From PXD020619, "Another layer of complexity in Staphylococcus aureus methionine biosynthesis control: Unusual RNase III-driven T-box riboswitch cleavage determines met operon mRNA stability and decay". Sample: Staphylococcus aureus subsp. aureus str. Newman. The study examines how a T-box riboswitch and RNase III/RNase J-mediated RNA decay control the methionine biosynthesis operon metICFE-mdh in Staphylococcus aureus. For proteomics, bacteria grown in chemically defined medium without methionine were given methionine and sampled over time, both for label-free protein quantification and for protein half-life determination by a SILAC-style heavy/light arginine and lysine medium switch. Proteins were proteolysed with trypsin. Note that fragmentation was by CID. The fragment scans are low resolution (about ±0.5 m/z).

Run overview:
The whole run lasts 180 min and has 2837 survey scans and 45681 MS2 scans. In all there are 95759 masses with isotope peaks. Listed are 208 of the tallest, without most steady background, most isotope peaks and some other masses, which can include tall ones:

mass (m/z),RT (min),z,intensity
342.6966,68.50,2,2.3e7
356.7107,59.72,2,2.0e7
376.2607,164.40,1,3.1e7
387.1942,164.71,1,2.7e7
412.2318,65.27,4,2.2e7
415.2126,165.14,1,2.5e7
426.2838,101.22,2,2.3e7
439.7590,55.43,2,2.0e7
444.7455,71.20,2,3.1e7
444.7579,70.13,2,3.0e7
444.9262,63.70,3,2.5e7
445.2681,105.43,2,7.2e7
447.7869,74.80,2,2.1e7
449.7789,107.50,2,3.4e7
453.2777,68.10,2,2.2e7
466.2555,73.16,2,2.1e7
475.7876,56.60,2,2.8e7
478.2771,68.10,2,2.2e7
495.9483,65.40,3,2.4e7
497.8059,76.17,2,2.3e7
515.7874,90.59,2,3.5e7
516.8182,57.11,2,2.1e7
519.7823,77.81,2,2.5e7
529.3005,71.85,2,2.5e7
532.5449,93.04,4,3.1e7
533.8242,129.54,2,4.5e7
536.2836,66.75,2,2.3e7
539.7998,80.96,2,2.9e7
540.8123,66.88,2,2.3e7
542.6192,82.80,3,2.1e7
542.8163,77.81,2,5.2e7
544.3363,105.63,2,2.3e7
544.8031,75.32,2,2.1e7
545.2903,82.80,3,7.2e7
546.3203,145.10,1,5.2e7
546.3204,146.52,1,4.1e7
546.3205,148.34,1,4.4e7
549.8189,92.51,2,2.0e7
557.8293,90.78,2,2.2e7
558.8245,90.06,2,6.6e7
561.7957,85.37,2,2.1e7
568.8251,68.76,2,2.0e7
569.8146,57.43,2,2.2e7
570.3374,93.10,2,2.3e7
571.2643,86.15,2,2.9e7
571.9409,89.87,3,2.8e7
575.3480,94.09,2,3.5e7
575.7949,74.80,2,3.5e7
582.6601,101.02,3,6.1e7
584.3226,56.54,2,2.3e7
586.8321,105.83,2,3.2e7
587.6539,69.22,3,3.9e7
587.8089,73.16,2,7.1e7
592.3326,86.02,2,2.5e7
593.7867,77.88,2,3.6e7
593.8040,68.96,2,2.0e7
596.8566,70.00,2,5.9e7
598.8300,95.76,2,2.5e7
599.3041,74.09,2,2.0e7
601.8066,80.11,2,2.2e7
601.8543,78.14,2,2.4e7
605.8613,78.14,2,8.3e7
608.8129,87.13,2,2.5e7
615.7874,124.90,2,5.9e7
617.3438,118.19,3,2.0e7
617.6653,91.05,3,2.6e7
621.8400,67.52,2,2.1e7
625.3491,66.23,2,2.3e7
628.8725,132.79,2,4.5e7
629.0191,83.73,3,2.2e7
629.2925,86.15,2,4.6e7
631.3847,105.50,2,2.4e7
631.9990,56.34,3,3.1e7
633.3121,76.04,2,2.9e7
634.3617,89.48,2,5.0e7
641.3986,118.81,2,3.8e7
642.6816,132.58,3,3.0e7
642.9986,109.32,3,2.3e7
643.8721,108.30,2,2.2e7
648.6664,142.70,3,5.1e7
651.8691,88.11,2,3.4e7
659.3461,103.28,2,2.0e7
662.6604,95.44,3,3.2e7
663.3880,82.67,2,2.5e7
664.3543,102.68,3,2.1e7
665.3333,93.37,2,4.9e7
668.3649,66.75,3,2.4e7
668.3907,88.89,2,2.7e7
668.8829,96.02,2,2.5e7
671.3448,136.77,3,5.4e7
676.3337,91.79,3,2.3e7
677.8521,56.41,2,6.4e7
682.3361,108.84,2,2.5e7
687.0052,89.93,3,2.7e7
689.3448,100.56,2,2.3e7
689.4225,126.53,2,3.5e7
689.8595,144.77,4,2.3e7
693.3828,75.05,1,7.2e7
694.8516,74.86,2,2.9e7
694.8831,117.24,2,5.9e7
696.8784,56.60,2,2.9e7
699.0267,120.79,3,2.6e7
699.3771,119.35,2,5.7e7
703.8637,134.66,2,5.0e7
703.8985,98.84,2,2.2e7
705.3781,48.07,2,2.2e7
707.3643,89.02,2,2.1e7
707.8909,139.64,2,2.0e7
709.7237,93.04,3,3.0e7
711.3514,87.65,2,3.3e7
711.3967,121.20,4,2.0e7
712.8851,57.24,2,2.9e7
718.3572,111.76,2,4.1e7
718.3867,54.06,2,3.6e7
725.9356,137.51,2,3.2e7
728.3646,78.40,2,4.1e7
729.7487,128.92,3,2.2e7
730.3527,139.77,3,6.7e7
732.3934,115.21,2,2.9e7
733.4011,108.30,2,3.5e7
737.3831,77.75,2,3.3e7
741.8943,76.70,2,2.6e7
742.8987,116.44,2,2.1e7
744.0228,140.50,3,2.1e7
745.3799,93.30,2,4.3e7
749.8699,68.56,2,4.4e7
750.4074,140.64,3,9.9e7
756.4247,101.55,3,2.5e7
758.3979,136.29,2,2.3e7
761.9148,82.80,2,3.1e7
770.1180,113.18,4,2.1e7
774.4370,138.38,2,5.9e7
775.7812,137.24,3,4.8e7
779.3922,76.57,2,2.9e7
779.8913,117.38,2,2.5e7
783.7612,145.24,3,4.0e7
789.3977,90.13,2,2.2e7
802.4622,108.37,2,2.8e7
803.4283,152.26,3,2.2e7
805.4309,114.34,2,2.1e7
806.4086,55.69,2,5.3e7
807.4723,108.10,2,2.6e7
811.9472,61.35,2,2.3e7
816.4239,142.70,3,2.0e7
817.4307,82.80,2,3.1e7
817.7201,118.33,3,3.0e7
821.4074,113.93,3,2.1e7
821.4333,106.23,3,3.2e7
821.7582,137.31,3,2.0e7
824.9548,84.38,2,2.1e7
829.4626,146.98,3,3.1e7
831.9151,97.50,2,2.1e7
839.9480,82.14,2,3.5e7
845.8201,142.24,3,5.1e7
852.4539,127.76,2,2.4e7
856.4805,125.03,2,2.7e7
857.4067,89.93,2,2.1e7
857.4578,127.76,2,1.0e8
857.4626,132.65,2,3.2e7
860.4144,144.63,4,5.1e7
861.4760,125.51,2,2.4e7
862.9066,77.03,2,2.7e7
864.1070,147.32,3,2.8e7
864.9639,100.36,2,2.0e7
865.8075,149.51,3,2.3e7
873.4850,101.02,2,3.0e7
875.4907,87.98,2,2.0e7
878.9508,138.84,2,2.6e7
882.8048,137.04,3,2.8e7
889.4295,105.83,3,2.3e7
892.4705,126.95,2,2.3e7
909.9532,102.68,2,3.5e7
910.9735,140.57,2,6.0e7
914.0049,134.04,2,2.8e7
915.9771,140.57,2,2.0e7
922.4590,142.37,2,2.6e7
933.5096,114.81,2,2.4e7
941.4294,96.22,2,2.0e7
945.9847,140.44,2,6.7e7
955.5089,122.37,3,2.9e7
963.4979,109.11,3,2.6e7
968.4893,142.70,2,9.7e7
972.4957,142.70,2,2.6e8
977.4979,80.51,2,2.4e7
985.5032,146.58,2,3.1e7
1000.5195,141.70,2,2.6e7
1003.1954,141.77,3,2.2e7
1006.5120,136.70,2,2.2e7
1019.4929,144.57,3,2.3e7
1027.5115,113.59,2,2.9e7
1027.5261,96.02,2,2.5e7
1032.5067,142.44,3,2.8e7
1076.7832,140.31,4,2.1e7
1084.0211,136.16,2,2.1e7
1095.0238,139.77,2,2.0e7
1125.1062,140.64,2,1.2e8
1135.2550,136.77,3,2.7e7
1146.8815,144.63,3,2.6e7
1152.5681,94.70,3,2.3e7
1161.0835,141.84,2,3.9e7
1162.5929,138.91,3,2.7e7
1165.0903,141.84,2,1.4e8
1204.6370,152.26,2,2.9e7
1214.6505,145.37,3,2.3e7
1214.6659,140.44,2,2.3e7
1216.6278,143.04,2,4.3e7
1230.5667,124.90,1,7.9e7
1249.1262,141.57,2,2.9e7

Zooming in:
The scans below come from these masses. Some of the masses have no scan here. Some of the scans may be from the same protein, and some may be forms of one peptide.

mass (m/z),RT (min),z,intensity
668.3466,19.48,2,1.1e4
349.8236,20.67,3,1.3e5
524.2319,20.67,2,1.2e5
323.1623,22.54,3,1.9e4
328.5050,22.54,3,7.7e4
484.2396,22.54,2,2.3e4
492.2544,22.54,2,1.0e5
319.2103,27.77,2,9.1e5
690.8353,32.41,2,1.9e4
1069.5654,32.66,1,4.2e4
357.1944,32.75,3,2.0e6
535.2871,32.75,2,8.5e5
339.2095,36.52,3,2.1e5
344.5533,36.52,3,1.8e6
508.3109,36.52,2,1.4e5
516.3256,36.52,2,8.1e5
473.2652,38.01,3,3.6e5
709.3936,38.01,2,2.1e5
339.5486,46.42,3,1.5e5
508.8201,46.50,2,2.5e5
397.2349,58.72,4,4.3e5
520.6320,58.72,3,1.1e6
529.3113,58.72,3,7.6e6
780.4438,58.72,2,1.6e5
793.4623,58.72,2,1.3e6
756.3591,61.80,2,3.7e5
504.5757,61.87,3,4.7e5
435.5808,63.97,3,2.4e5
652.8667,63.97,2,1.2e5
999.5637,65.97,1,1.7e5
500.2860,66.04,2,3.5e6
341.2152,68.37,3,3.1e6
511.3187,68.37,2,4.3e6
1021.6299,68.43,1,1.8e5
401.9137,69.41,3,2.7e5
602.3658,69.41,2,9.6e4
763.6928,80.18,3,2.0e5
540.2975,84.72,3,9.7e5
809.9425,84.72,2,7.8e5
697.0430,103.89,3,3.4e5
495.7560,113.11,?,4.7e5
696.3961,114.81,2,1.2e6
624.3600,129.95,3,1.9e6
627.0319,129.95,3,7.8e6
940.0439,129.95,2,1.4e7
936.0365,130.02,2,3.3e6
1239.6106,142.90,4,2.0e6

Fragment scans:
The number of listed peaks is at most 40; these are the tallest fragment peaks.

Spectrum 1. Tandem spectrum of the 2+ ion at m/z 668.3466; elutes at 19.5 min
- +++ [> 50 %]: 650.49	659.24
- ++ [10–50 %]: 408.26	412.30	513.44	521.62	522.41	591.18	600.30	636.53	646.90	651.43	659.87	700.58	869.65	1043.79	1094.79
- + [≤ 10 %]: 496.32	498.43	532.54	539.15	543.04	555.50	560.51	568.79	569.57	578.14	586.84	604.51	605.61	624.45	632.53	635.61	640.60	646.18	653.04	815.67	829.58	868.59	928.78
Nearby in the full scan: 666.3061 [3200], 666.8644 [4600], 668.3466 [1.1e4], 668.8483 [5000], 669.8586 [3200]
Peak assignments:
- y(6), 700.58
- y(7), 815.67
- y(8), 928.78
- y(9), 1043.79
- y(9)²⁺, 522.41
- b(3), 408.26
- b(4), 521.62
- b(5), 636.53
- b(7), 829.58
- b(9), 1094.79
- y(10)-H2O²⁺, 578.14
- prec-H2O²⁺, 659.24
Peptide call: YEDLDGK[Label:13C(6)15N(2)]K[Label:13C(6)15N(2)]ESK[Label:13C(6)15N(2)]
Confidence: 0.99
Other contenders: nothing close
Protein: Phosphoglycerate kinase (pgk, A6QF82)

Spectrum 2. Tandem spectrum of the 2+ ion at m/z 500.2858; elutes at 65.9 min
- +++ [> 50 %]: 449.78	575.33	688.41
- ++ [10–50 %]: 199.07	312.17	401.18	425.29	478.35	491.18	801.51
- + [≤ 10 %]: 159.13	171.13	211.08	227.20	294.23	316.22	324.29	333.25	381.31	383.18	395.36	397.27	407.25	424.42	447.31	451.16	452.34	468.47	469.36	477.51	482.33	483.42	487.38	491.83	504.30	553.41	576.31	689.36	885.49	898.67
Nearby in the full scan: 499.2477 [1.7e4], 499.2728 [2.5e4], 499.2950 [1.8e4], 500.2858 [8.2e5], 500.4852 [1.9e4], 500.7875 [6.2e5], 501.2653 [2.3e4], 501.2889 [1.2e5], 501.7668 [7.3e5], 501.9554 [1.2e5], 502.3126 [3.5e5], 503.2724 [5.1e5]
Peak assignments:
- y(2), 333.25
- y(3), 447.31
- y(4), 504.30
- y(5), 575.33
- y(6), 688.41
- y(7), 801.51
- y(7)²⁺, 401.18
- y(8), 898.67
- y(8)²⁺, 449.78
- b(2), 199.07
- b(3), 312.17
- b(4), 425.29
- b(6), 553.41
- y(2)-NH3, 316.22
- b(3)-H2O, 294.23
- b(4)-H2O, 407.25
- b(5)-H2O, 478.35
- a(2), 171.13
- a(4), 397.27
- prec-H2O²⁺, 491.18
- Imm-W, 159.13
- y(5) iso1, 576.31
- y(6) iso1, 689.36
Peptide call: TPIIAGNWK
Confidence: 0.99
Other contenders: nothing close
Protein: Triosephosphate isomerase (tpiA, A6QF83)

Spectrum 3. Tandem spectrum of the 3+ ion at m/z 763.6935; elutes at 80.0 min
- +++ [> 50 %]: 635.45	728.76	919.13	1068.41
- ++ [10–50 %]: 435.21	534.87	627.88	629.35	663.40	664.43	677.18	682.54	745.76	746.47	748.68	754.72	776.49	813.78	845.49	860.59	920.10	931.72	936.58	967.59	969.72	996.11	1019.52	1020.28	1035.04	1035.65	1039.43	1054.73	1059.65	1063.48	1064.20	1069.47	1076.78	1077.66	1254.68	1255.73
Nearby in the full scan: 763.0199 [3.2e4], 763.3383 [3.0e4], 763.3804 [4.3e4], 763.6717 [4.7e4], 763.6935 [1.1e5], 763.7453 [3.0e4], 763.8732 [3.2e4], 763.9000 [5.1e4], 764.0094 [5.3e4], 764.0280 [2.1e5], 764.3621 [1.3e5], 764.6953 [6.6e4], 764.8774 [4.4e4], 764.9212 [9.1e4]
Peak assignments:
- y(8), 967.59
- y(9)²⁺, 534.87
- y(11), 1254.68
- y(11)²⁺, 627.88
- y(14)²⁺, 813.78
- y(16)²⁺, 919.13
- y(17)²⁺, 969.72
- y(18)²⁺, 1035.04
- y(19)²⁺, 1063.48
- b(6), 663.40
- b(7), 776.49
- b(8), 936.58
- b(16)²⁺, 931.72
- b(17)²⁺, 996.11
- b(18)²⁺, 1039.43
- y(19)-H2O²⁺, 1054.73
- b(4)-H2O, 435.21
- a(6), 635.45
- b(19)²⁺ or y(9), 1068.41
- y(11) iso1, 1255.73
Peptide call: YGMTPIIC[Carbamidomethyl]VGETDEER[Label:13C(6)15N(4)]ESGK[Label:13C(6)15N(2)]
Confidence: 0.90
Other contenders: nothing close
Protein: a variant or close relative of Triosephosphate isomerase (tpiA, A6QF83)

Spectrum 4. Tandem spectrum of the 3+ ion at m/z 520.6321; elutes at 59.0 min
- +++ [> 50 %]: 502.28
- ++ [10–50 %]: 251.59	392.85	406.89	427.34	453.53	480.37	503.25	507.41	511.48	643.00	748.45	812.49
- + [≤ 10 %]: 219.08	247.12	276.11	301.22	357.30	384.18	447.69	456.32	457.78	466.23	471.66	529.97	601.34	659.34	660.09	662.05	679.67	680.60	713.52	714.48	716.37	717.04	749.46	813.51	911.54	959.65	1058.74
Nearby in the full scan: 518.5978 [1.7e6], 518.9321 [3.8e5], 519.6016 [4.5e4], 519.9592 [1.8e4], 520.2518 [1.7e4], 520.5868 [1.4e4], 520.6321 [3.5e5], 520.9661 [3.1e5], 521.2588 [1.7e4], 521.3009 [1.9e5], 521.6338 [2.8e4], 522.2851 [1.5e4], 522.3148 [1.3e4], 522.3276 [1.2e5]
Peak assignments:
- y(2), 276.11
- y(4), 502.28
- y(4)²⁺, 251.59
- y(5), 601.34
- y(5)²⁺, 301.22
- y(6), 748.45
- y(12)²⁺, 716.37
- b(6), 713.52
- b(7), 812.49
- b(7)²⁺, 406.89
- b(8), 959.65
- b(8)²⁺, 480.37
- b(9), 1058.74
- b(11)²⁺, 643.00
- y(4) iso1, 503.25
- b(6) iso1, 714.48
- y(6) iso1, 749.46
- b(7) iso1, 813.51
Peptide call: KLDKEVVFVPETR
Confidence: 0.99
Other contenders: nothing close
Protein: Phosphoglycerate kinase (pgk, A6QF82)

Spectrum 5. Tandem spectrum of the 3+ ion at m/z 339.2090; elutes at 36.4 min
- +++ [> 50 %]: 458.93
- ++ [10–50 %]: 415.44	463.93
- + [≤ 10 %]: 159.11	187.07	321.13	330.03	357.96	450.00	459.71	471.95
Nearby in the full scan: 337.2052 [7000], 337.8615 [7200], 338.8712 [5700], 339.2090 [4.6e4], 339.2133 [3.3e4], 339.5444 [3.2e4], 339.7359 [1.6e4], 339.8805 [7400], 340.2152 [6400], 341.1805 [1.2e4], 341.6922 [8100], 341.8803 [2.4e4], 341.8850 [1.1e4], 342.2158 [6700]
Peak assignments:
- y(6)²⁺, 357.96
- y(7)²⁺, 415.44
- y(8)²⁺, 458.93
- b(2), 187.07
- y(8)-H2O²⁺, 450.00
- a(2), 159.11
Peptide call: VSDKINVIK
Confidence: 0.90
Other contenders: nothing close
Protein: Phosphoglycerate kinase (pgk, A6QF82)

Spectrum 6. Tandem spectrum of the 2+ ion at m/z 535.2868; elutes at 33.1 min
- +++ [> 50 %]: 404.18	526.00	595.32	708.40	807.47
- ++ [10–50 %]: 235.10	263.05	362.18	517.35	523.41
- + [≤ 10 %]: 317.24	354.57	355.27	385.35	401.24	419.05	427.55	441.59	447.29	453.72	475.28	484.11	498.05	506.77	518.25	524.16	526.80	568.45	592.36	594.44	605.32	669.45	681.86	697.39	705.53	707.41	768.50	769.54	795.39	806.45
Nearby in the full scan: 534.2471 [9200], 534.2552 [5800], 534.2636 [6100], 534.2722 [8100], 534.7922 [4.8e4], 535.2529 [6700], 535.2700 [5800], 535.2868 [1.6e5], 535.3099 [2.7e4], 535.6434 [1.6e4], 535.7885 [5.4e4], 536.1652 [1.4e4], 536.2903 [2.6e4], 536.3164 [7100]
Peak assignments:
- y(3), 401.24
- y(5), 595.32
- y(6), 708.40
- y(6)²⁺, 354.57
- y(7), 807.47
- y(7)²⁺, 404.18
- b(2), 263.05
- b(3), 362.18
- b(4), 475.28
- b(6), 669.45
- a(2), 235.10
- a(4), 447.29
- prec-H2O²⁺, 526.00
Peptide call: YVVIGHSER[Label:13C(6)15N(4)]
Confidence: 0.99
Other contenders: nothing close
Protein: Triosephosphate isomerase (tpiA, A6QF83)

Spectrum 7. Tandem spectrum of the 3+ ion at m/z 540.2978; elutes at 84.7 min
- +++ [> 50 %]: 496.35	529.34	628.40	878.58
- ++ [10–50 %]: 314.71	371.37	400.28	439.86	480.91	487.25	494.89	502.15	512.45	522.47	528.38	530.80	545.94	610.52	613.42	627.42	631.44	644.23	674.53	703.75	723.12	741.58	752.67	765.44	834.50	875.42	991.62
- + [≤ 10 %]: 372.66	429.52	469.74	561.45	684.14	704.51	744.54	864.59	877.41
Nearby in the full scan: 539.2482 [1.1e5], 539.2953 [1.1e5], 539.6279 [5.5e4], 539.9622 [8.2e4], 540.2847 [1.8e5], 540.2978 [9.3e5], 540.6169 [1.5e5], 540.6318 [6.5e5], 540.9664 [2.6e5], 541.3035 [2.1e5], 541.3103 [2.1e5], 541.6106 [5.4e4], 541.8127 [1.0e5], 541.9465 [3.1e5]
Peak assignments:
- y(3), 400.28
- y(4), 529.34
- y(5), 628.40
- y(5)²⁺, 314.71
- y(6), 741.58
- y(6)²⁺, 371.37
- y(13)²⁺, 752.67
- y(13)³⁺, 502.15
- b(7), 765.44
- b(8), 878.58
- b(8)²⁺, 439.86
- b(9), 991.62
- b(9)²⁺, 496.35
- b(10)²⁺, 545.94
- b(11)²⁺, 610.52
Peptide call: DLK[Label:13C(6)15N(2)]EGDVLLVENTR[Label:13C(6)15N(4)]
Confidence: 0.99
Other contenders: nothing close
Protein: Phosphoglycerate kinase (pgk, A6QF82)

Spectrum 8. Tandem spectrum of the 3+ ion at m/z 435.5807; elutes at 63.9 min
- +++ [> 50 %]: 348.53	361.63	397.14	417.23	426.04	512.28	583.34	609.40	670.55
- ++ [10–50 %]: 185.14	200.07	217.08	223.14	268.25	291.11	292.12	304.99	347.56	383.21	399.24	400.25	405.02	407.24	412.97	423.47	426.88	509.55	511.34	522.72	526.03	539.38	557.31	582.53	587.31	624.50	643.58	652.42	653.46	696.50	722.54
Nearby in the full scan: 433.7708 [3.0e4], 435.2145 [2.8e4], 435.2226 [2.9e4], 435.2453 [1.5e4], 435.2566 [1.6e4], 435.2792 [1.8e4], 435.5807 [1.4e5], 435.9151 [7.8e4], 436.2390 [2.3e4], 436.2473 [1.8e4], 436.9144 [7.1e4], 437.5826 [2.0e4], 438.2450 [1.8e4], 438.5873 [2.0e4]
Peak assignments:
- y(4), 512.28
- y(5), 583.34
- y(6), 696.50
- y(10)²⁺, 587.31
- b(3), 399.24
- b(3)²⁺, 200.07
- b(5), 609.40
- b(6), 722.54
- b(6)²⁺, 361.63
- b(7)²⁺, 397.14
- b(8)²⁺, 426.04
Peptide call: MR[Label:13C(6)15N(4)]TPIIAGNWK[Label:13C(6)15N(2)]
Confidence: 0.99
Other contenders: nothing close
Protein: Triosephosphate isomerase (tpiA, A6QF83)

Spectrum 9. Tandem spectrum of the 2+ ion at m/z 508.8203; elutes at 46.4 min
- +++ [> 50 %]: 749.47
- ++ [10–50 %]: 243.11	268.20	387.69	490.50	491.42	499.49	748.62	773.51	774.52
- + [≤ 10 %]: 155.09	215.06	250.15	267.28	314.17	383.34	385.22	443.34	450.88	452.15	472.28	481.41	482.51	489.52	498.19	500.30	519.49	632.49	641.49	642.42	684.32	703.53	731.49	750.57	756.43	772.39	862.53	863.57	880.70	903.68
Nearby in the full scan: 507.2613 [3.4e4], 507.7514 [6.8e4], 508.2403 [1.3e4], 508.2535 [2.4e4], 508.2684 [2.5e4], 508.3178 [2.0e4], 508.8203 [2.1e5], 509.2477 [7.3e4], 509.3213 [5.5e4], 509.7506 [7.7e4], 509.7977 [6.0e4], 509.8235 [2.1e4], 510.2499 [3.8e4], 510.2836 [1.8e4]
Peak assignments:
- y(1), 155.09
- y(2), 268.20
- y(3), 383.34
- y(4), 519.49
- y(5), 632.49
- y(6), 703.53
- y(7), 774.52
- y(7)²⁺, 387.69
- y(8), 903.68
- b(2), 243.11
- b(3), 314.17
- b(4), 385.22
- b(5), 498.19
- b(7), 749.47
- b(8), 862.53
- y(2)-H2O, 250.15
- y(7)-H2O, 756.43
- b(7)-H2O, 731.49
- a(2), 215.06
- prec-H2O²⁺, 499.49
- b(7) iso1, 750.57
- b(8) iso1, 863.57
Peptide call: LEAAIK[Label:13C(6)15N(2)]DLK[Label:13C(6)15N(2)]
Confidence: 0.99
Other contenders: nothing close
Protein: Phosphoglycerate kinase (pgk, A6QF82)

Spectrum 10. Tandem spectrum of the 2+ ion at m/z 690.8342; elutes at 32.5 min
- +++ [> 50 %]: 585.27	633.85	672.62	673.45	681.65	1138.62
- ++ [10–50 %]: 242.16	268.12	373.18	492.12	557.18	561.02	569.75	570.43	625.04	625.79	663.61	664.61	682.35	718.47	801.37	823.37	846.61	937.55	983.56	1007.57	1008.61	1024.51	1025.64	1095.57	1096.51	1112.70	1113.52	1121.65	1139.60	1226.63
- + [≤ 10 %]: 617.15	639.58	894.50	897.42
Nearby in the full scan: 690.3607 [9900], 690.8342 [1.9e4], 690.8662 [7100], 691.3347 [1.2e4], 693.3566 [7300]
Peak assignments:
- y(2), 268.12
- y(6), 718.47
- y(7), 846.61
- y(8), 983.56
- y(9), 1112.70
- y(10)²⁺, 585.27
- y(11)²⁺, 633.85
- b(8), 897.42
- b(10), 1113.52
- b(11), 1226.63
- y(11)-H2O²⁺, 625.04
- b(10)-NH3, 1096.51
- y(9)²⁺ or b(10)²⁺, 557.18
- y(9)-NH3 or b(10)-H2O, 1095.57
- prec-H2O²⁺, 681.65
Peptide call: NPGEHQYATDIK[Label:13C(6)15N(2)]
Confidence: 0.99
Other contenders: nothing close
Protein: Mannosyl-glycoprotein endo-beta-N-acetylglucosamidase (NWMN_1667, A0A0H3KH72)

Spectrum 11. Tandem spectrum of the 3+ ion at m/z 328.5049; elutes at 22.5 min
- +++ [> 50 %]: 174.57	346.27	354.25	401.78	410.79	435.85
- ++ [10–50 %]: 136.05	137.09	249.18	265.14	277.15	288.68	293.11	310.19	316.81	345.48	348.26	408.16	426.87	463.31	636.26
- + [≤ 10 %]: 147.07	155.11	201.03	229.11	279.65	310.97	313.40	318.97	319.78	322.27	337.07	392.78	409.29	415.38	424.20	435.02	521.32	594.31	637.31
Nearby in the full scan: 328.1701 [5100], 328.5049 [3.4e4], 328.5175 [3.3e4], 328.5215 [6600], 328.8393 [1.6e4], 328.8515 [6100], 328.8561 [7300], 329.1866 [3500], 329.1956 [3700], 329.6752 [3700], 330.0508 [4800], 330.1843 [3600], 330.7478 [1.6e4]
Against scan 1, this peptide measures about 352.19 Da lighter. The peaks in common include that scan's b(3), b(4) and b(5). Moved by the same mass, divided by the ion's charge: scan 1's y(6) to 348.26 (y(3) here), y(7) to 463.31 (y(4) here), y(9)²⁺ to 346.27 (y(6)²⁺ here).
Peak assignments:
- y(1), 155.11
- y(3), 348.26
- y(4), 463.31
- y(5)²⁺, 288.68
- y(6)²⁺, 346.27
- y(7)²⁺, 410.79
- b(2), 293.11
- b(2)²⁺, 147.07
- b(3), 408.16
- b(4), 521.32
- b(5), 636.26
- b(7)²⁺, 415.38
- y(5)-H2O²⁺, 279.65
- a(2), 265.14
- Imm-Y, 136.05
- b(3) iso1, 409.29
- b(5) iso1, 637.31
Peptide call: YEDLDGK[Label:13C(6)15N(2)]K[Label:13C(6)15N(2)]
Confidence: 0.99
Other contenders: nothing close
Protein: Phosphoglycerate kinase (pgk, A6QF82)

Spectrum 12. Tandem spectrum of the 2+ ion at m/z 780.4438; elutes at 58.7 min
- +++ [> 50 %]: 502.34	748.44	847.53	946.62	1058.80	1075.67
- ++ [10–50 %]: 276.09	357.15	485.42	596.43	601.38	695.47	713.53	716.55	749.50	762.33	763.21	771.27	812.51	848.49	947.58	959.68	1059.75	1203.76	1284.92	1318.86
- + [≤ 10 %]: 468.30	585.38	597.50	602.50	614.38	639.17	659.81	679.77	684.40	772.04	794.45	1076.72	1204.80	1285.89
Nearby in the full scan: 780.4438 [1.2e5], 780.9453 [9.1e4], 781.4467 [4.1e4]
Same neutral mass as scan 4, in a different charge state and at about the same time. Recurring here: that scan's b(7), b(8), b(9), y(2), y(4), y(5), y(6) and y(12)²⁺.
Peak assignments:
- y(2), 276.09
- y(4), 502.34
- y(5), 601.38
- y(6), 748.44
- y(7), 847.53
- y(8), 946.62
- y(9), 1075.67
- y(10), 1203.76
- y(11), 1318.86
- y(11)²⁺, 659.81
- y(12)²⁺, 716.55
- b(3), 357.15
- b(4), 485.42
- b(5), 614.38
- b(6), 713.53
- b(7), 812.51
- b(8), 959.68
- b(9), 1058.80
- b(11), 1284.92
- b(4)-NH3, 468.30
- b(5)-H2O, 596.43
- b(6)-H2O, 695.47
- b(7)-H2O, 794.45
- prec-H2O²⁺, 771.27
- y(5) iso1, 602.50
- y(6) iso1, 749.50
- y(7) iso1, 848.49
- y(8) iso1, 947.58
- b(9) iso1, 1059.75
- y(9) iso1, 1076.72
- y(10) iso1, 1204.80
- b(11) iso1, 1285.89
Peptide call: KLDKEVVFVPETR
Confidence: 0.99
Other contenders: nothing close
Protein: Phosphoglycerate kinase (pgk, A6QF82)

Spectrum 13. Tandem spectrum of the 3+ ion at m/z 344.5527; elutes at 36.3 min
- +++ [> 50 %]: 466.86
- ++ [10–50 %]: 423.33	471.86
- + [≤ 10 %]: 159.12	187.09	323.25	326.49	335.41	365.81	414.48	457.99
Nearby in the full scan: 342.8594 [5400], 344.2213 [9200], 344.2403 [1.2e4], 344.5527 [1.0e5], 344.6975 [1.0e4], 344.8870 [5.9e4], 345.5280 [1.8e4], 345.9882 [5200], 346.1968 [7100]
Against scan 5, this peptide measures about 16.03 Da heavier. Shared peaks include that scan's b(2). Shifted by that mass, divided by the ion's charge: scan 5's y(6)²⁺ to 365.81, y(7)²⁺ to 423.33, y(8)²⁺ to 466.86.
Peak assignments:
- y(6)²⁺, 365.81
- y(7)²⁺, 423.33
- y(8)²⁺, 466.86
- b(2), 187.09
- y(8)-H2O²⁺, 457.99
Peptide call: VSDK[Label:13C(6)15N(2)]INVIK[Label:13C(6)15N(2)]
Confidence: 0.85
Other contenders: nothing close
Protein: Phosphoglycerate kinase (pgk, A6QF82)

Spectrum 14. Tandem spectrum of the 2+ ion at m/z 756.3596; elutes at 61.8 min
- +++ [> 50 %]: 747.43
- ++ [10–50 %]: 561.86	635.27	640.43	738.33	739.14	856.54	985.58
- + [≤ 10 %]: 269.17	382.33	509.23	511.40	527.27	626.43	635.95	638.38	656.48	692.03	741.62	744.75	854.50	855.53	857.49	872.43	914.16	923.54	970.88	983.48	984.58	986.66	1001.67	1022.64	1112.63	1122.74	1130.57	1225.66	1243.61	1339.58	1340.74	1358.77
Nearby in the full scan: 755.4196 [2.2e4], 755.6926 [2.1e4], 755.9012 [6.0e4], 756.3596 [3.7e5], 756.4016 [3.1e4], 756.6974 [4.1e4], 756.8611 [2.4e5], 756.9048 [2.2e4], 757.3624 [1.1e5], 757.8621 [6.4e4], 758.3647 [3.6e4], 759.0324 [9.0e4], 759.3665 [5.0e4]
Peak assignments:
- y(2), 269.17
- y(3), 382.33
- y(4), 511.40
- y(5), 640.43
- y(7), 856.54
- y(8), 985.58
- y(9), 1122.74
- y(9)²⁺, 561.86
- y(10)²⁺, 635.27
- y(11)²⁺, 692.03
- b(4), 527.27
- b(5), 656.48
- b(7), 872.43
- b(8), 1001.67
- b(9), 1130.57
- b(10), 1243.61
- y(10)-H2O²⁺, 626.43
- b(4)-H2O, 509.23
- b(5)-H2O, 638.38
- b(7)-H2O, 854.50
- b(8)-H2O, 983.48
- b(9)-H2O, 1112.63
- b(10)-H2O, 1225.66
- b(11)-H2O, 1339.58
- b(11)-NH3, 1340.74
- prec-H2O²⁺, 747.43
- b(7)-H2O iso1, 855.53
- y(7) iso1, 857.49
- b(8)-H2O iso1, 984.58
- y(8) iso1, 986.66
Peptide call: ELFHETDEEINK[Label:13C(6)15N(2)]
Confidence: 0.99
Other contenders: nothing close
Protein: Triosephosphate isomerase (tpiA, A6QF83)

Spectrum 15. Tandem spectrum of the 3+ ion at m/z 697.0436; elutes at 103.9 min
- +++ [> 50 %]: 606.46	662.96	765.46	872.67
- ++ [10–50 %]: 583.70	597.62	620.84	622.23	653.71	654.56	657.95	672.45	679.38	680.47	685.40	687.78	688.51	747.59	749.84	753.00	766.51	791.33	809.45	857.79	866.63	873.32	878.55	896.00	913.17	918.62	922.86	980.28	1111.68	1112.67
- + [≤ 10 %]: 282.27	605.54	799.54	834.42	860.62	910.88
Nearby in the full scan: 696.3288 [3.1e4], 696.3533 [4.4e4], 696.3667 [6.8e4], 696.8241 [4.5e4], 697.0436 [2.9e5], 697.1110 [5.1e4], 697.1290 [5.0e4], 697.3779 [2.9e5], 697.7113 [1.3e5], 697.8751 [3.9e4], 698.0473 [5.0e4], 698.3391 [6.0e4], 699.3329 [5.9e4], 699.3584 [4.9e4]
Peak assignments:
- y(7), 765.46
- y(8), 878.55
- b(11)²⁺, 606.46
- b(12)²⁺, 662.96
- b(14)-H2O²⁺, 753.00
- b(15)-H2O²⁺, 809.45
- y(7) iso1, 766.51
Peptide call: TVQEAK[Label:13C(6)15N(2)]DFVNALPTLPDSK[Label:13C(6)15N(2)]
Confidence: 0.25
Other contenders: nothing close
Protein: Triosephosphate isomerase (tpiA, A6QF83), if the peptide is right

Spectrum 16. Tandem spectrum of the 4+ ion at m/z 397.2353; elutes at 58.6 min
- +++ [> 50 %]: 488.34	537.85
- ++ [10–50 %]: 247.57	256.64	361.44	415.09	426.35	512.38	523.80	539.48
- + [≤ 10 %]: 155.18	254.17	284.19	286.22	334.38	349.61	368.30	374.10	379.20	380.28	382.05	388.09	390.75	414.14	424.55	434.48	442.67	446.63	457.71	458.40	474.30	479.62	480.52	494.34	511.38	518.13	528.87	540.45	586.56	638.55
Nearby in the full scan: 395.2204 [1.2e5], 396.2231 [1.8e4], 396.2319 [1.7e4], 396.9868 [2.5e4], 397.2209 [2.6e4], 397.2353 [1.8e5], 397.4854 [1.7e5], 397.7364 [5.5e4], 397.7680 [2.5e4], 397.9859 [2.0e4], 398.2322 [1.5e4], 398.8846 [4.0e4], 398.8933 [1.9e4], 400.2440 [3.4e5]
Peak assignments:
- y(2), 286.22
- y(4), 512.38
- y(4)²⁺, 256.64
- b(8)²⁺, 488.34
- b(9)²⁺, 537.85
- b(10)²⁺, 586.56
- y(4)-H2O, 494.34
- y(3) or b(7)²⁺, 415.09
Peptide call: K[Label:13C(6)15N(2)]LDK[Label:13C(6)15N(2)]EVVFVPETR[Label:13C(6)15N(4)]
Confidence: 0.70
Other contenders: nothing close
Protein: Phosphoglycerate kinase (pgk, A6QF82), if the peptide is right

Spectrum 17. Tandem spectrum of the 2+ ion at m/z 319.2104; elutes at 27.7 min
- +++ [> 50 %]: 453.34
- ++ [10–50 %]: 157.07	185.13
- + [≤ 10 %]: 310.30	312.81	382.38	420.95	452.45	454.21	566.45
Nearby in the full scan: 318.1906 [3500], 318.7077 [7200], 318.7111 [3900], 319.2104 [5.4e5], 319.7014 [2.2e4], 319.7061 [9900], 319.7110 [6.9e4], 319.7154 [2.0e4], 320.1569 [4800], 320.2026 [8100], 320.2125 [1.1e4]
Peak assignments:
- y(5), 453.34
- y(6), 566.45
- b(2), 185.13
- a(2), 157.07
- y(5) iso1, 454.21
Peptide call: AILGGAK[Label:13C(6)15N(2)]
Confidence: 0.60
Other contenders: nothing close
Protein: Phosphoglycerate kinase (pgk, A6QF82), if the peptide is right

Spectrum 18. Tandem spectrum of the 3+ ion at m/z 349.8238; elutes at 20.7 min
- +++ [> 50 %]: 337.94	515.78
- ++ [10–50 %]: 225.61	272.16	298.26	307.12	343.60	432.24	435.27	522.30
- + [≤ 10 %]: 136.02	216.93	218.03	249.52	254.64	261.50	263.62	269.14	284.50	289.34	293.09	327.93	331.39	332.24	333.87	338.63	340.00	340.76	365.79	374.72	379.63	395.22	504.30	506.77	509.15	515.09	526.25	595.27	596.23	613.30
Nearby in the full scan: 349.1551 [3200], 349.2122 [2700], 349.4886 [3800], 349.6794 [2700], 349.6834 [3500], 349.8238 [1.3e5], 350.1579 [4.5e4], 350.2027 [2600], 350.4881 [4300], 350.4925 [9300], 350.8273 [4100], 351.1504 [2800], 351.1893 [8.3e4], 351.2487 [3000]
Peak assignments:
- y(2), 272.16
- y(3), 435.27
- y(4), 522.30
- y(4)²⁺, 261.50
- b(3), 395.22
- b(4), 526.25
- b(4)²⁺, 263.62
- b(5), 613.30
- b(5)²⁺, 307.12
- b(7)²⁺, 432.24
- y(4)-H2O, 504.30
- b(5)-H2O, 595.27
- b(5)-H2O²⁺, 298.26
Peptide call: QHEMSYSR[Label:13C(6)15N(4)]
Confidence: 0.99
Other contenders: nothing close
Protein: Large ribosomal subunit protein bL20 (rplT, A6QHL2)

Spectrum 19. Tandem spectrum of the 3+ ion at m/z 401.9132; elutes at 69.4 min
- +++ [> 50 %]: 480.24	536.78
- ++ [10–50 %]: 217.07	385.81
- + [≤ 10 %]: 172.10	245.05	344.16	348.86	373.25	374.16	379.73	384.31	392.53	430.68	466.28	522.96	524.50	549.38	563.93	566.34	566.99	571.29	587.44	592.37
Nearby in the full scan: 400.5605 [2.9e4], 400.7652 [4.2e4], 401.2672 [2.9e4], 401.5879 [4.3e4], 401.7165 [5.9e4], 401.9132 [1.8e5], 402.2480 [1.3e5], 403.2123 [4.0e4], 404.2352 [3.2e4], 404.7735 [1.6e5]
Peak assignments:
- y(7)²⁺, 430.68
- y(8)²⁺, 480.24
- y(9)²⁺, 536.78
- b(2), 245.05
- a(2), 217.07
Peptide call: MLVDR[Label:13C(6)15N(4)]PTLLK[Label:13C(6)15N(2)]
Confidence: 0.85
Other contenders: nothing close
Protein: Mannosyl-glycoprotein endo-beta-N-acetylglucosamidase (NWMN_1667, A0A0H3KH72)

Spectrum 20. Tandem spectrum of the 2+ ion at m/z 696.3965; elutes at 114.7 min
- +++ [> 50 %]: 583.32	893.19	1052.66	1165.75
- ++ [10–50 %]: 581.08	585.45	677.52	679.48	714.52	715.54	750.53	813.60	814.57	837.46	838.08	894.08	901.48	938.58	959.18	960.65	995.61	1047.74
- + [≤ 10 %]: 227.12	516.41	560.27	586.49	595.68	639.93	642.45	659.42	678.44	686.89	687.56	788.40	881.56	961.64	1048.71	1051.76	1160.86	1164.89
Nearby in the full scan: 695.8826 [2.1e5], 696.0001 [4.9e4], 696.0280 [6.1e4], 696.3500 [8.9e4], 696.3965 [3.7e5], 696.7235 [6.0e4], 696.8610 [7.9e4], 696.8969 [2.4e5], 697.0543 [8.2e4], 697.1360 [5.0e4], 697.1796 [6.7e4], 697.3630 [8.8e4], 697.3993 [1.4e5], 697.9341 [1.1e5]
Peak assignments:
- y(4), 516.41
- y(5), 679.48
- y(6), 750.53
- y(7), 881.56
- y(8), 938.58
- y(9), 995.61
- y(10), 1052.66
- y(11), 1165.75
- y(11)²⁺, 583.32
- y(12)²⁺, 639.93
- b(2), 227.12
- b(7), 642.45
- prec-H2O²⁺, 687.56
Peptide call: IIIGGGMAYTFLK[Label:13C(6)15N(2)]
Confidence: 0.99
Other contenders: nothing close
Protein: Phosphoglycerate kinase (pgk, A6QF82)

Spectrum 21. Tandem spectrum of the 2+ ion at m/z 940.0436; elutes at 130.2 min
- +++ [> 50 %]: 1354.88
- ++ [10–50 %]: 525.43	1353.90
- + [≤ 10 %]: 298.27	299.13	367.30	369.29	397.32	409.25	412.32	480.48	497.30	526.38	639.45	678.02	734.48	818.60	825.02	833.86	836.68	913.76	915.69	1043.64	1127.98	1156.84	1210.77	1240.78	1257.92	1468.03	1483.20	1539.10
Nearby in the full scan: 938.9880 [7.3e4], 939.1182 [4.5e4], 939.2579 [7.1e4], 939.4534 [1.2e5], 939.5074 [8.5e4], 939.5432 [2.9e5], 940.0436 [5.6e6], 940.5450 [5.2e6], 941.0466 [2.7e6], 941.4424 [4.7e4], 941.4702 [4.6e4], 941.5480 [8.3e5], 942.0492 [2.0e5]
Peak assignments:
- y(4), 397.32
- y(5), 526.38
- y(6), 639.45
- y(8), 915.69
- y(9), 1043.64
- y(12), 1354.88
- y(13), 1468.03
- y(14), 1539.10
- b(4), 412.32
- b(5), 525.43
- b(8), 836.68
- b(12), 1353.90
- y(15)-H2O²⁺, 825.02
- b(8)-H2O, 818.60
- a(5), 497.30
Peptide call: IVQALPTIQYIIEQGGK[Label:13C(6)15N(2)]
Confidence: 0.99
Other contenders: nothing close
Protein: Phosphoglycerate kinase (pgk, A6QF82)

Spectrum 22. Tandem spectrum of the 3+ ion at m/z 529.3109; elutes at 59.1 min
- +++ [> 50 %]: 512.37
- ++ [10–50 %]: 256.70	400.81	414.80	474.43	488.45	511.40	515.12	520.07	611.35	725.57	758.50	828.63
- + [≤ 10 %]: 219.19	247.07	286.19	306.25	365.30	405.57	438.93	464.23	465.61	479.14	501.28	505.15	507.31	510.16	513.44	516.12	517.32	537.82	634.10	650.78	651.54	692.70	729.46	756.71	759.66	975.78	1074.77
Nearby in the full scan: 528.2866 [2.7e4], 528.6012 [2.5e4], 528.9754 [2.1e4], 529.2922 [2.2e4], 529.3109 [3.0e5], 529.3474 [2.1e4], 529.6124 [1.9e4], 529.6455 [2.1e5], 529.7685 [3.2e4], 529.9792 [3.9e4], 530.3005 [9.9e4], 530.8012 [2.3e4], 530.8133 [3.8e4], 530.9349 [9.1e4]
Peak assignments:
- y(2), 286.19
- y(4), 512.37
- y(4)²⁺, 256.70
- y(5)²⁺, 306.25
- y(6), 758.50
- y(12)²⁺, 725.57
- b(4), 501.28
- b(6), 729.46
- b(7), 828.63
- b(7)²⁺, 414.80
- b(8), 975.78
- b(8)²⁺, 488.45
- b(9), 1074.77
- b(9)²⁺, 537.82
- b(11)²⁺, 650.78
- y(5) or y(10)²⁺, 611.35
- y(4) iso1, 513.44
- y(6) iso1, 759.66
Peptide call: K[Label:13C(6)15N(2)]LDK[Label:13C(6)15N(2)]EVVFVPETR[Label:13C(6)15N(4)]
Confidence: 0.99
Other contenders: nothing close
Protein: Phosphoglycerate kinase (pgk, A6QF82)

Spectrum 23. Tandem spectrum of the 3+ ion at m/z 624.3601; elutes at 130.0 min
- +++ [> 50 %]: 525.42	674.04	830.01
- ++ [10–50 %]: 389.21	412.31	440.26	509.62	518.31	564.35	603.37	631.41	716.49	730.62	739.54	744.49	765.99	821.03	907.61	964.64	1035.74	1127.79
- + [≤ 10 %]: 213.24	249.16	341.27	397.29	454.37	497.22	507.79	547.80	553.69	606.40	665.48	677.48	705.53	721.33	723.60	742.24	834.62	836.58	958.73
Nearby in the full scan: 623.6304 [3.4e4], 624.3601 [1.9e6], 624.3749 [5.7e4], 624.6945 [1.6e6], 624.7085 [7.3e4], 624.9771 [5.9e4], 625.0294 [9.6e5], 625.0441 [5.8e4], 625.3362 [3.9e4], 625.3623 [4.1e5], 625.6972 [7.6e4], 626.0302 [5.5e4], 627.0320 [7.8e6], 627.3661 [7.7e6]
Compared with scan 21, the neutral mass is about 8.01 Da lighter. Recurring here: that scan's b(4), b(5) and b(8). Moved by the same mass: scan 21's y(4) to 389.21, y(5) to 518.31, y(6) to 631.41, y(8) to 907.61, y(9) to 1035.74.
Peak assignments:
- y(4), 389.21
- y(5), 518.31
- y(6), 631.41
- y(7), 744.49
- y(8), 907.61
- y(8)²⁺, 454.37
- y(9), 1035.74
- y(12)²⁺, 674.04
- y(13)²⁺, 730.62
- y(14)²⁺, 765.99
- y(15)²⁺, 830.01
- b(2), 213.24
- b(3), 341.27
- b(4), 412.31
- b(5), 525.42
- b(7), 723.60
- b(8), 836.58
- b(9), 964.64
- b(10), 1127.79
- b(10)²⁺, 564.35
- b(12)²⁺, 677.48
- b(13)²⁺, 742.24
- b(15)²⁺, 834.62
- y(13)-H2O²⁺, 721.33
- y(15)-H2O²⁺, 821.03
- b(7)-H2O, 705.53
Peptide call: IVQALPTIQYIIEQGGK
Confidence: 0.99
Other contenders: nothing close
Protein: Phosphoglycerate kinase (pgk, A6QF82)

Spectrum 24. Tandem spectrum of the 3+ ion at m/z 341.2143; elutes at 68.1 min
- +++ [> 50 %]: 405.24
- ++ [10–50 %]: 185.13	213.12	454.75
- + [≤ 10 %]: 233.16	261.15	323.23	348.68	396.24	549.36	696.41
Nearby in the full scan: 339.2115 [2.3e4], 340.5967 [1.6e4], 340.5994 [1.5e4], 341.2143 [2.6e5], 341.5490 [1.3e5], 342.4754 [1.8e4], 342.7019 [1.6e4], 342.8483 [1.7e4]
Peak assignments:
- y(5), 549.36
- y(6), 696.41
- y(7)²⁺, 405.24
- y(8)²⁺, 454.75
- b(2), 213.12
- y(7)-H2O²⁺, 396.24
- a(2), 185.13
Peptide call: IVLFSHLGK[Label:13C(6)15N(2)]
Confidence: 0.99
Other contenders: nothing close
Protein: Phosphoglycerate kinase (pgk, A6QF82)

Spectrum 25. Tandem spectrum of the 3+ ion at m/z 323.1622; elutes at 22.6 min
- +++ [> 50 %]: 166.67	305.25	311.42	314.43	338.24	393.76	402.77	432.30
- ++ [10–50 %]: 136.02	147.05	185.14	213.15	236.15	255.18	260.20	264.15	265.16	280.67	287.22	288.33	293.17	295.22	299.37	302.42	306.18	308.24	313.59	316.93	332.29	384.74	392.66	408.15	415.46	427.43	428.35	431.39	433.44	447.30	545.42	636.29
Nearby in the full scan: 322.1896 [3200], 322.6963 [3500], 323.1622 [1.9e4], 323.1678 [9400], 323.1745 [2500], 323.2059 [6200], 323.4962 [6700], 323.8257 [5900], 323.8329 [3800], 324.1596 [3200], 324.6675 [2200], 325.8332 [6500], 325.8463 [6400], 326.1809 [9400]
Compared with scan 11, the neutral mass is about 16.03 Da lighter. The peaks in common include that scan's b(2), b(3) and b(5). Shifted by that mass, divided by the ion's charge: scan 11's y(3) to 332.29, y(4) to 447.30, y(5)²⁺ to 280.67, y(6)²⁺ to 338.24, y(7)²⁺ to 402.77.
Peak assignments:
- y(1), 147.05
- y(3), 332.29
- y(3)²⁺, 166.67
- y(4), 447.30
- y(5)²⁺, 280.67
- y(6)²⁺, 338.24
- y(7)²⁺, 402.77
- b(2), 293.17
- b(3), 408.15
- b(5), 636.29
- a(2), 265.16
- Imm-Y, 136.02
Peptide call: YEDLDGKK
Confidence: 0.99
Other contenders: nothing close
Protein: Phosphoglycerate kinase (pgk, A6QF82)

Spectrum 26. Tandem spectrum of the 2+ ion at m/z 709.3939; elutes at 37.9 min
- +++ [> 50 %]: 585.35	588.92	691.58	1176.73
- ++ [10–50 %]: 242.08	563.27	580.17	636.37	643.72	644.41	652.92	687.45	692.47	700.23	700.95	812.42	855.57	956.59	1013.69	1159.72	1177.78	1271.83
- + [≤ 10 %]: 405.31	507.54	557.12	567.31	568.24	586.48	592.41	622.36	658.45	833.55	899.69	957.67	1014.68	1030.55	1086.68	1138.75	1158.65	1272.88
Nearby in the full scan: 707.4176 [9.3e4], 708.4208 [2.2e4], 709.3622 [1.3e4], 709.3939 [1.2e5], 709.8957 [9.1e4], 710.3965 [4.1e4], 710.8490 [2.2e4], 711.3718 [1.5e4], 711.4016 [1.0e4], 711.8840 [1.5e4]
Peak assignments:
- y(5), 585.35
- y(7), 812.42
- y(8), 899.69
- y(9), 956.59
- y(10), 1013.69
- y(10)²⁺, 507.54
- y(11), 1176.73
- y(11)²⁺, 588.92
- y(12)²⁺, 652.92
- b(2), 242.08
- b(3), 405.31
- b(8), 833.55
- b(11), 1158.65
- b(12), 1271.83
- b(12)²⁺, 636.37
- y(5)-H2O, 567.31
- y(11)-NH3, 1159.72
- b(7)-H2O, 687.45
- y(11)-H2O²⁺ or b(11)²⁺, 580.17
- prec-H2O²⁺, 700.23
- y(5) iso1, 586.48
- y(9) iso1, 957.67
- y(10) iso1, 1014.68
- y(11) iso1, 1177.78
- b(12) iso1, 1272.88
Peptide call: IQYGGSVKPNNIK
Confidence: 0.99
Other contenders: nothing close
Protein: Triosephosphate isomerase (tpiA, A6QF83)

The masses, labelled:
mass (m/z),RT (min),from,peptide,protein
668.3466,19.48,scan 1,YEDLDGK[Label:13C(6)15N(2)]K[Label:13C(6)15N(2)]ESK[Label:13C(6)15N(2)],pgk
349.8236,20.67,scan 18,QHEMSYSR[Label:13C(6)15N(4)],rplT
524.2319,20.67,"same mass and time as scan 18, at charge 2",QHEMSYSR[Label:13C(6)15N(4)],rplT
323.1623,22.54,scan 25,YEDLDGKK,pgk
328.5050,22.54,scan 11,YEDLDGK[Label:13C(6)15N(2)]K[Label:13C(6)15N(2)],pgk
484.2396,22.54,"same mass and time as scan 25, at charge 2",YEDLDGKK,pgk
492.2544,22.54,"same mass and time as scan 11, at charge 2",YEDLDGK[Label:13C(6)15N(2)]K[Label:13C(6)15N(2)],pgk
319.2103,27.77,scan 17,AILGGAK[Label:13C(6)15N(2)] (uncertain),"pgk, if the peptide is right"
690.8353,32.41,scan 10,NPGEHQYATDIK[Label:13C(6)15N(2)],Mannosyl-glycoprotein endo-beta-N-acetylglucosamidase (A0A0H3KH72)
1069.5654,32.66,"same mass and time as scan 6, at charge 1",YVVIGHSER[Label:13C(6)15N(4)],tpiA
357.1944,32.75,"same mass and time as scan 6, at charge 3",YVVIGHSER[Label:13C(6)15N(4)],tpiA
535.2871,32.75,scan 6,YVVIGHSER[Label:13C(6)15N(4)],tpiA
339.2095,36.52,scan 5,VSDKINVIK,pgk
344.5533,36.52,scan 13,VSDK[Label:13C(6)15N(2)]INVIK[Label:13C(6)15N(2)],pgk
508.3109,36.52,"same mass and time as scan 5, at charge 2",VSDKINVIK,pgk
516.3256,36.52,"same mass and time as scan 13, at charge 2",VSDK[Label:13C(6)15N(2)]INVIK[Label:13C(6)15N(2)],pgk
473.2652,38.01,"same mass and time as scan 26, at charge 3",IQYGGSVKPNNIK,tpiA
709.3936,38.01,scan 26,IQYGGSVKPNNIK,tpiA
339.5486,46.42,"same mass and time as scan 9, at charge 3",LEAAIK[Label:13C(6)15N(2)]DLK[Label:13C(6)15N(2)],pgk
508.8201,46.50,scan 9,LEAAIK[Label:13C(6)15N(2)]DLK[Label:13C(6)15N(2)],pgk
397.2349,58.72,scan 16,K[Label:13C(6)15N(2)]LDK[Label:13C(6)15N(2)]EVVFVPETR[Label:13C(6)15N(4)] (uncertain),"pgk, if the peptide is right"
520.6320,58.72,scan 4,KLDKEVVFVPETR,pgk
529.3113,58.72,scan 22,K[Label:13C(6)15N(2)]LDK[Label:13C(6)15N(2)]EVVFVPETR[Label:13C(6)15N(4)],pgk
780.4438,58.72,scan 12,KLDKEVVFVPETR,pgk
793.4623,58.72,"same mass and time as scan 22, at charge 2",K[Label:13C(6)15N(2)]LDK[Label:13C(6)15N(2)]EVVFVPETR[Label:13C(6)15N(4)],pgk
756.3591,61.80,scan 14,ELFHETDEEINK[Label:13C(6)15N(2)],tpiA
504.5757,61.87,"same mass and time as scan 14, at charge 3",ELFHETDEEINK[Label:13C(6)15N(2)],tpiA
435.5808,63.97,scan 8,MR[Label:13C(6)15N(4)]TPIIAGNWK[Label:13C(6)15N(2)],tpiA
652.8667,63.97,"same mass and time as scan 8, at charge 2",MR[Label:13C(6)15N(4)]TPIIAGNWK[Label:13C(6)15N(2)],tpiA
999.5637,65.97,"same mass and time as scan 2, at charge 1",TPIIAGNWK,tpiA
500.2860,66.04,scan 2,TPIIAGNWK,tpiA
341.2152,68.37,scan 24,IVLFSHLGK[Label:13C(6)15N(2)],pgk
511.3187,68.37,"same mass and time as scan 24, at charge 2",IVLFSHLGK[Label:13C(6)15N(2)],pgk
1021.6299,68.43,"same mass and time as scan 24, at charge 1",IVLFSHLGK[Label:13C(6)15N(2)],pgk
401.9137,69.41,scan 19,MLVDR[Label:13C(6)15N(4)]PTLLK[Label:13C(6)15N(2)],Mannosyl-glycoprotein endo-beta-N-acetylglucosamidase (A0A0H3KH72)
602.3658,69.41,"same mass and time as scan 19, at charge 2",MLVDR[Label:13C(6)15N(4)]PTLLK[Label:13C(6)15N(2)],Mannosyl-glycoprotein endo-beta-N-acetylglucosamidase (A0A0H3KH72)
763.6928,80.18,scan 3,YGMTPIIC[Carbamidomethyl]VGETDEER[Label:13C(6)15N(4)]ESGK[Label:13C(6)15N(2)],a variant or close relative of tpiA
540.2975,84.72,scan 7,DLK[Label:13C(6)15N(2)]EGDVLLVENTR[Label:13C(6)15N(4)],pgk
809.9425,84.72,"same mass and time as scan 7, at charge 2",DLK[Label:13C(6)15N(2)]EGDVLLVENTR[Label:13C(6)15N(4)],pgk
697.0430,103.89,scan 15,TVQEAK[Label:13C(6)15N(2)]DFVNALPTLPDSK[Label:13C(6)15N(2)] (only a guess),"tpiA, if the peptide is right"
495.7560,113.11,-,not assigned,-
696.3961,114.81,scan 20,IIIGGGMAYTFLK[Label:13C(6)15N(2)],pgk
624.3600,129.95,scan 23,IVQALPTIQYIIEQGGK,pgk
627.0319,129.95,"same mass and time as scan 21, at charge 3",IVQALPTIQYIIEQGGK[Label:13C(6)15N(2)],pgk
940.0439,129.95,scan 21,IVQALPTIQYIIEQGGK[Label:13C(6)15N(2)],pgk
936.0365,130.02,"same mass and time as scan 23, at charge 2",IVQALPTIQYIIEQGGK,pgk
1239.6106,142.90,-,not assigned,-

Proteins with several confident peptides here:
- Scans 1, 4, 5, 7, 9, 11, 12, 13, 20, 21, 22, 23, 24 and 25: 9 peptides of Phosphoglycerate kinase (pgk, A6QF82). These scans cover residues 37-62, 84-96, 100-130, 203-211 and 220-232 of its 396 residues. Scans 16 and 17 may belong here too.
- Scans 2, 3, 6, 8, 14 and 26: 6 peptides of Triosephosphate isomerase (tpiA, A6QF83) or of its close relatives. Scan 15 may belong here too.
- Scans 10 and 19: 2 peptides of Mannosyl-glycoprotein endo-beta-N-acetylglucosamidase (NWMN_1667, A0A0H3KH72). These scans cover residues 120-129 and 236-247 of its 284 residues.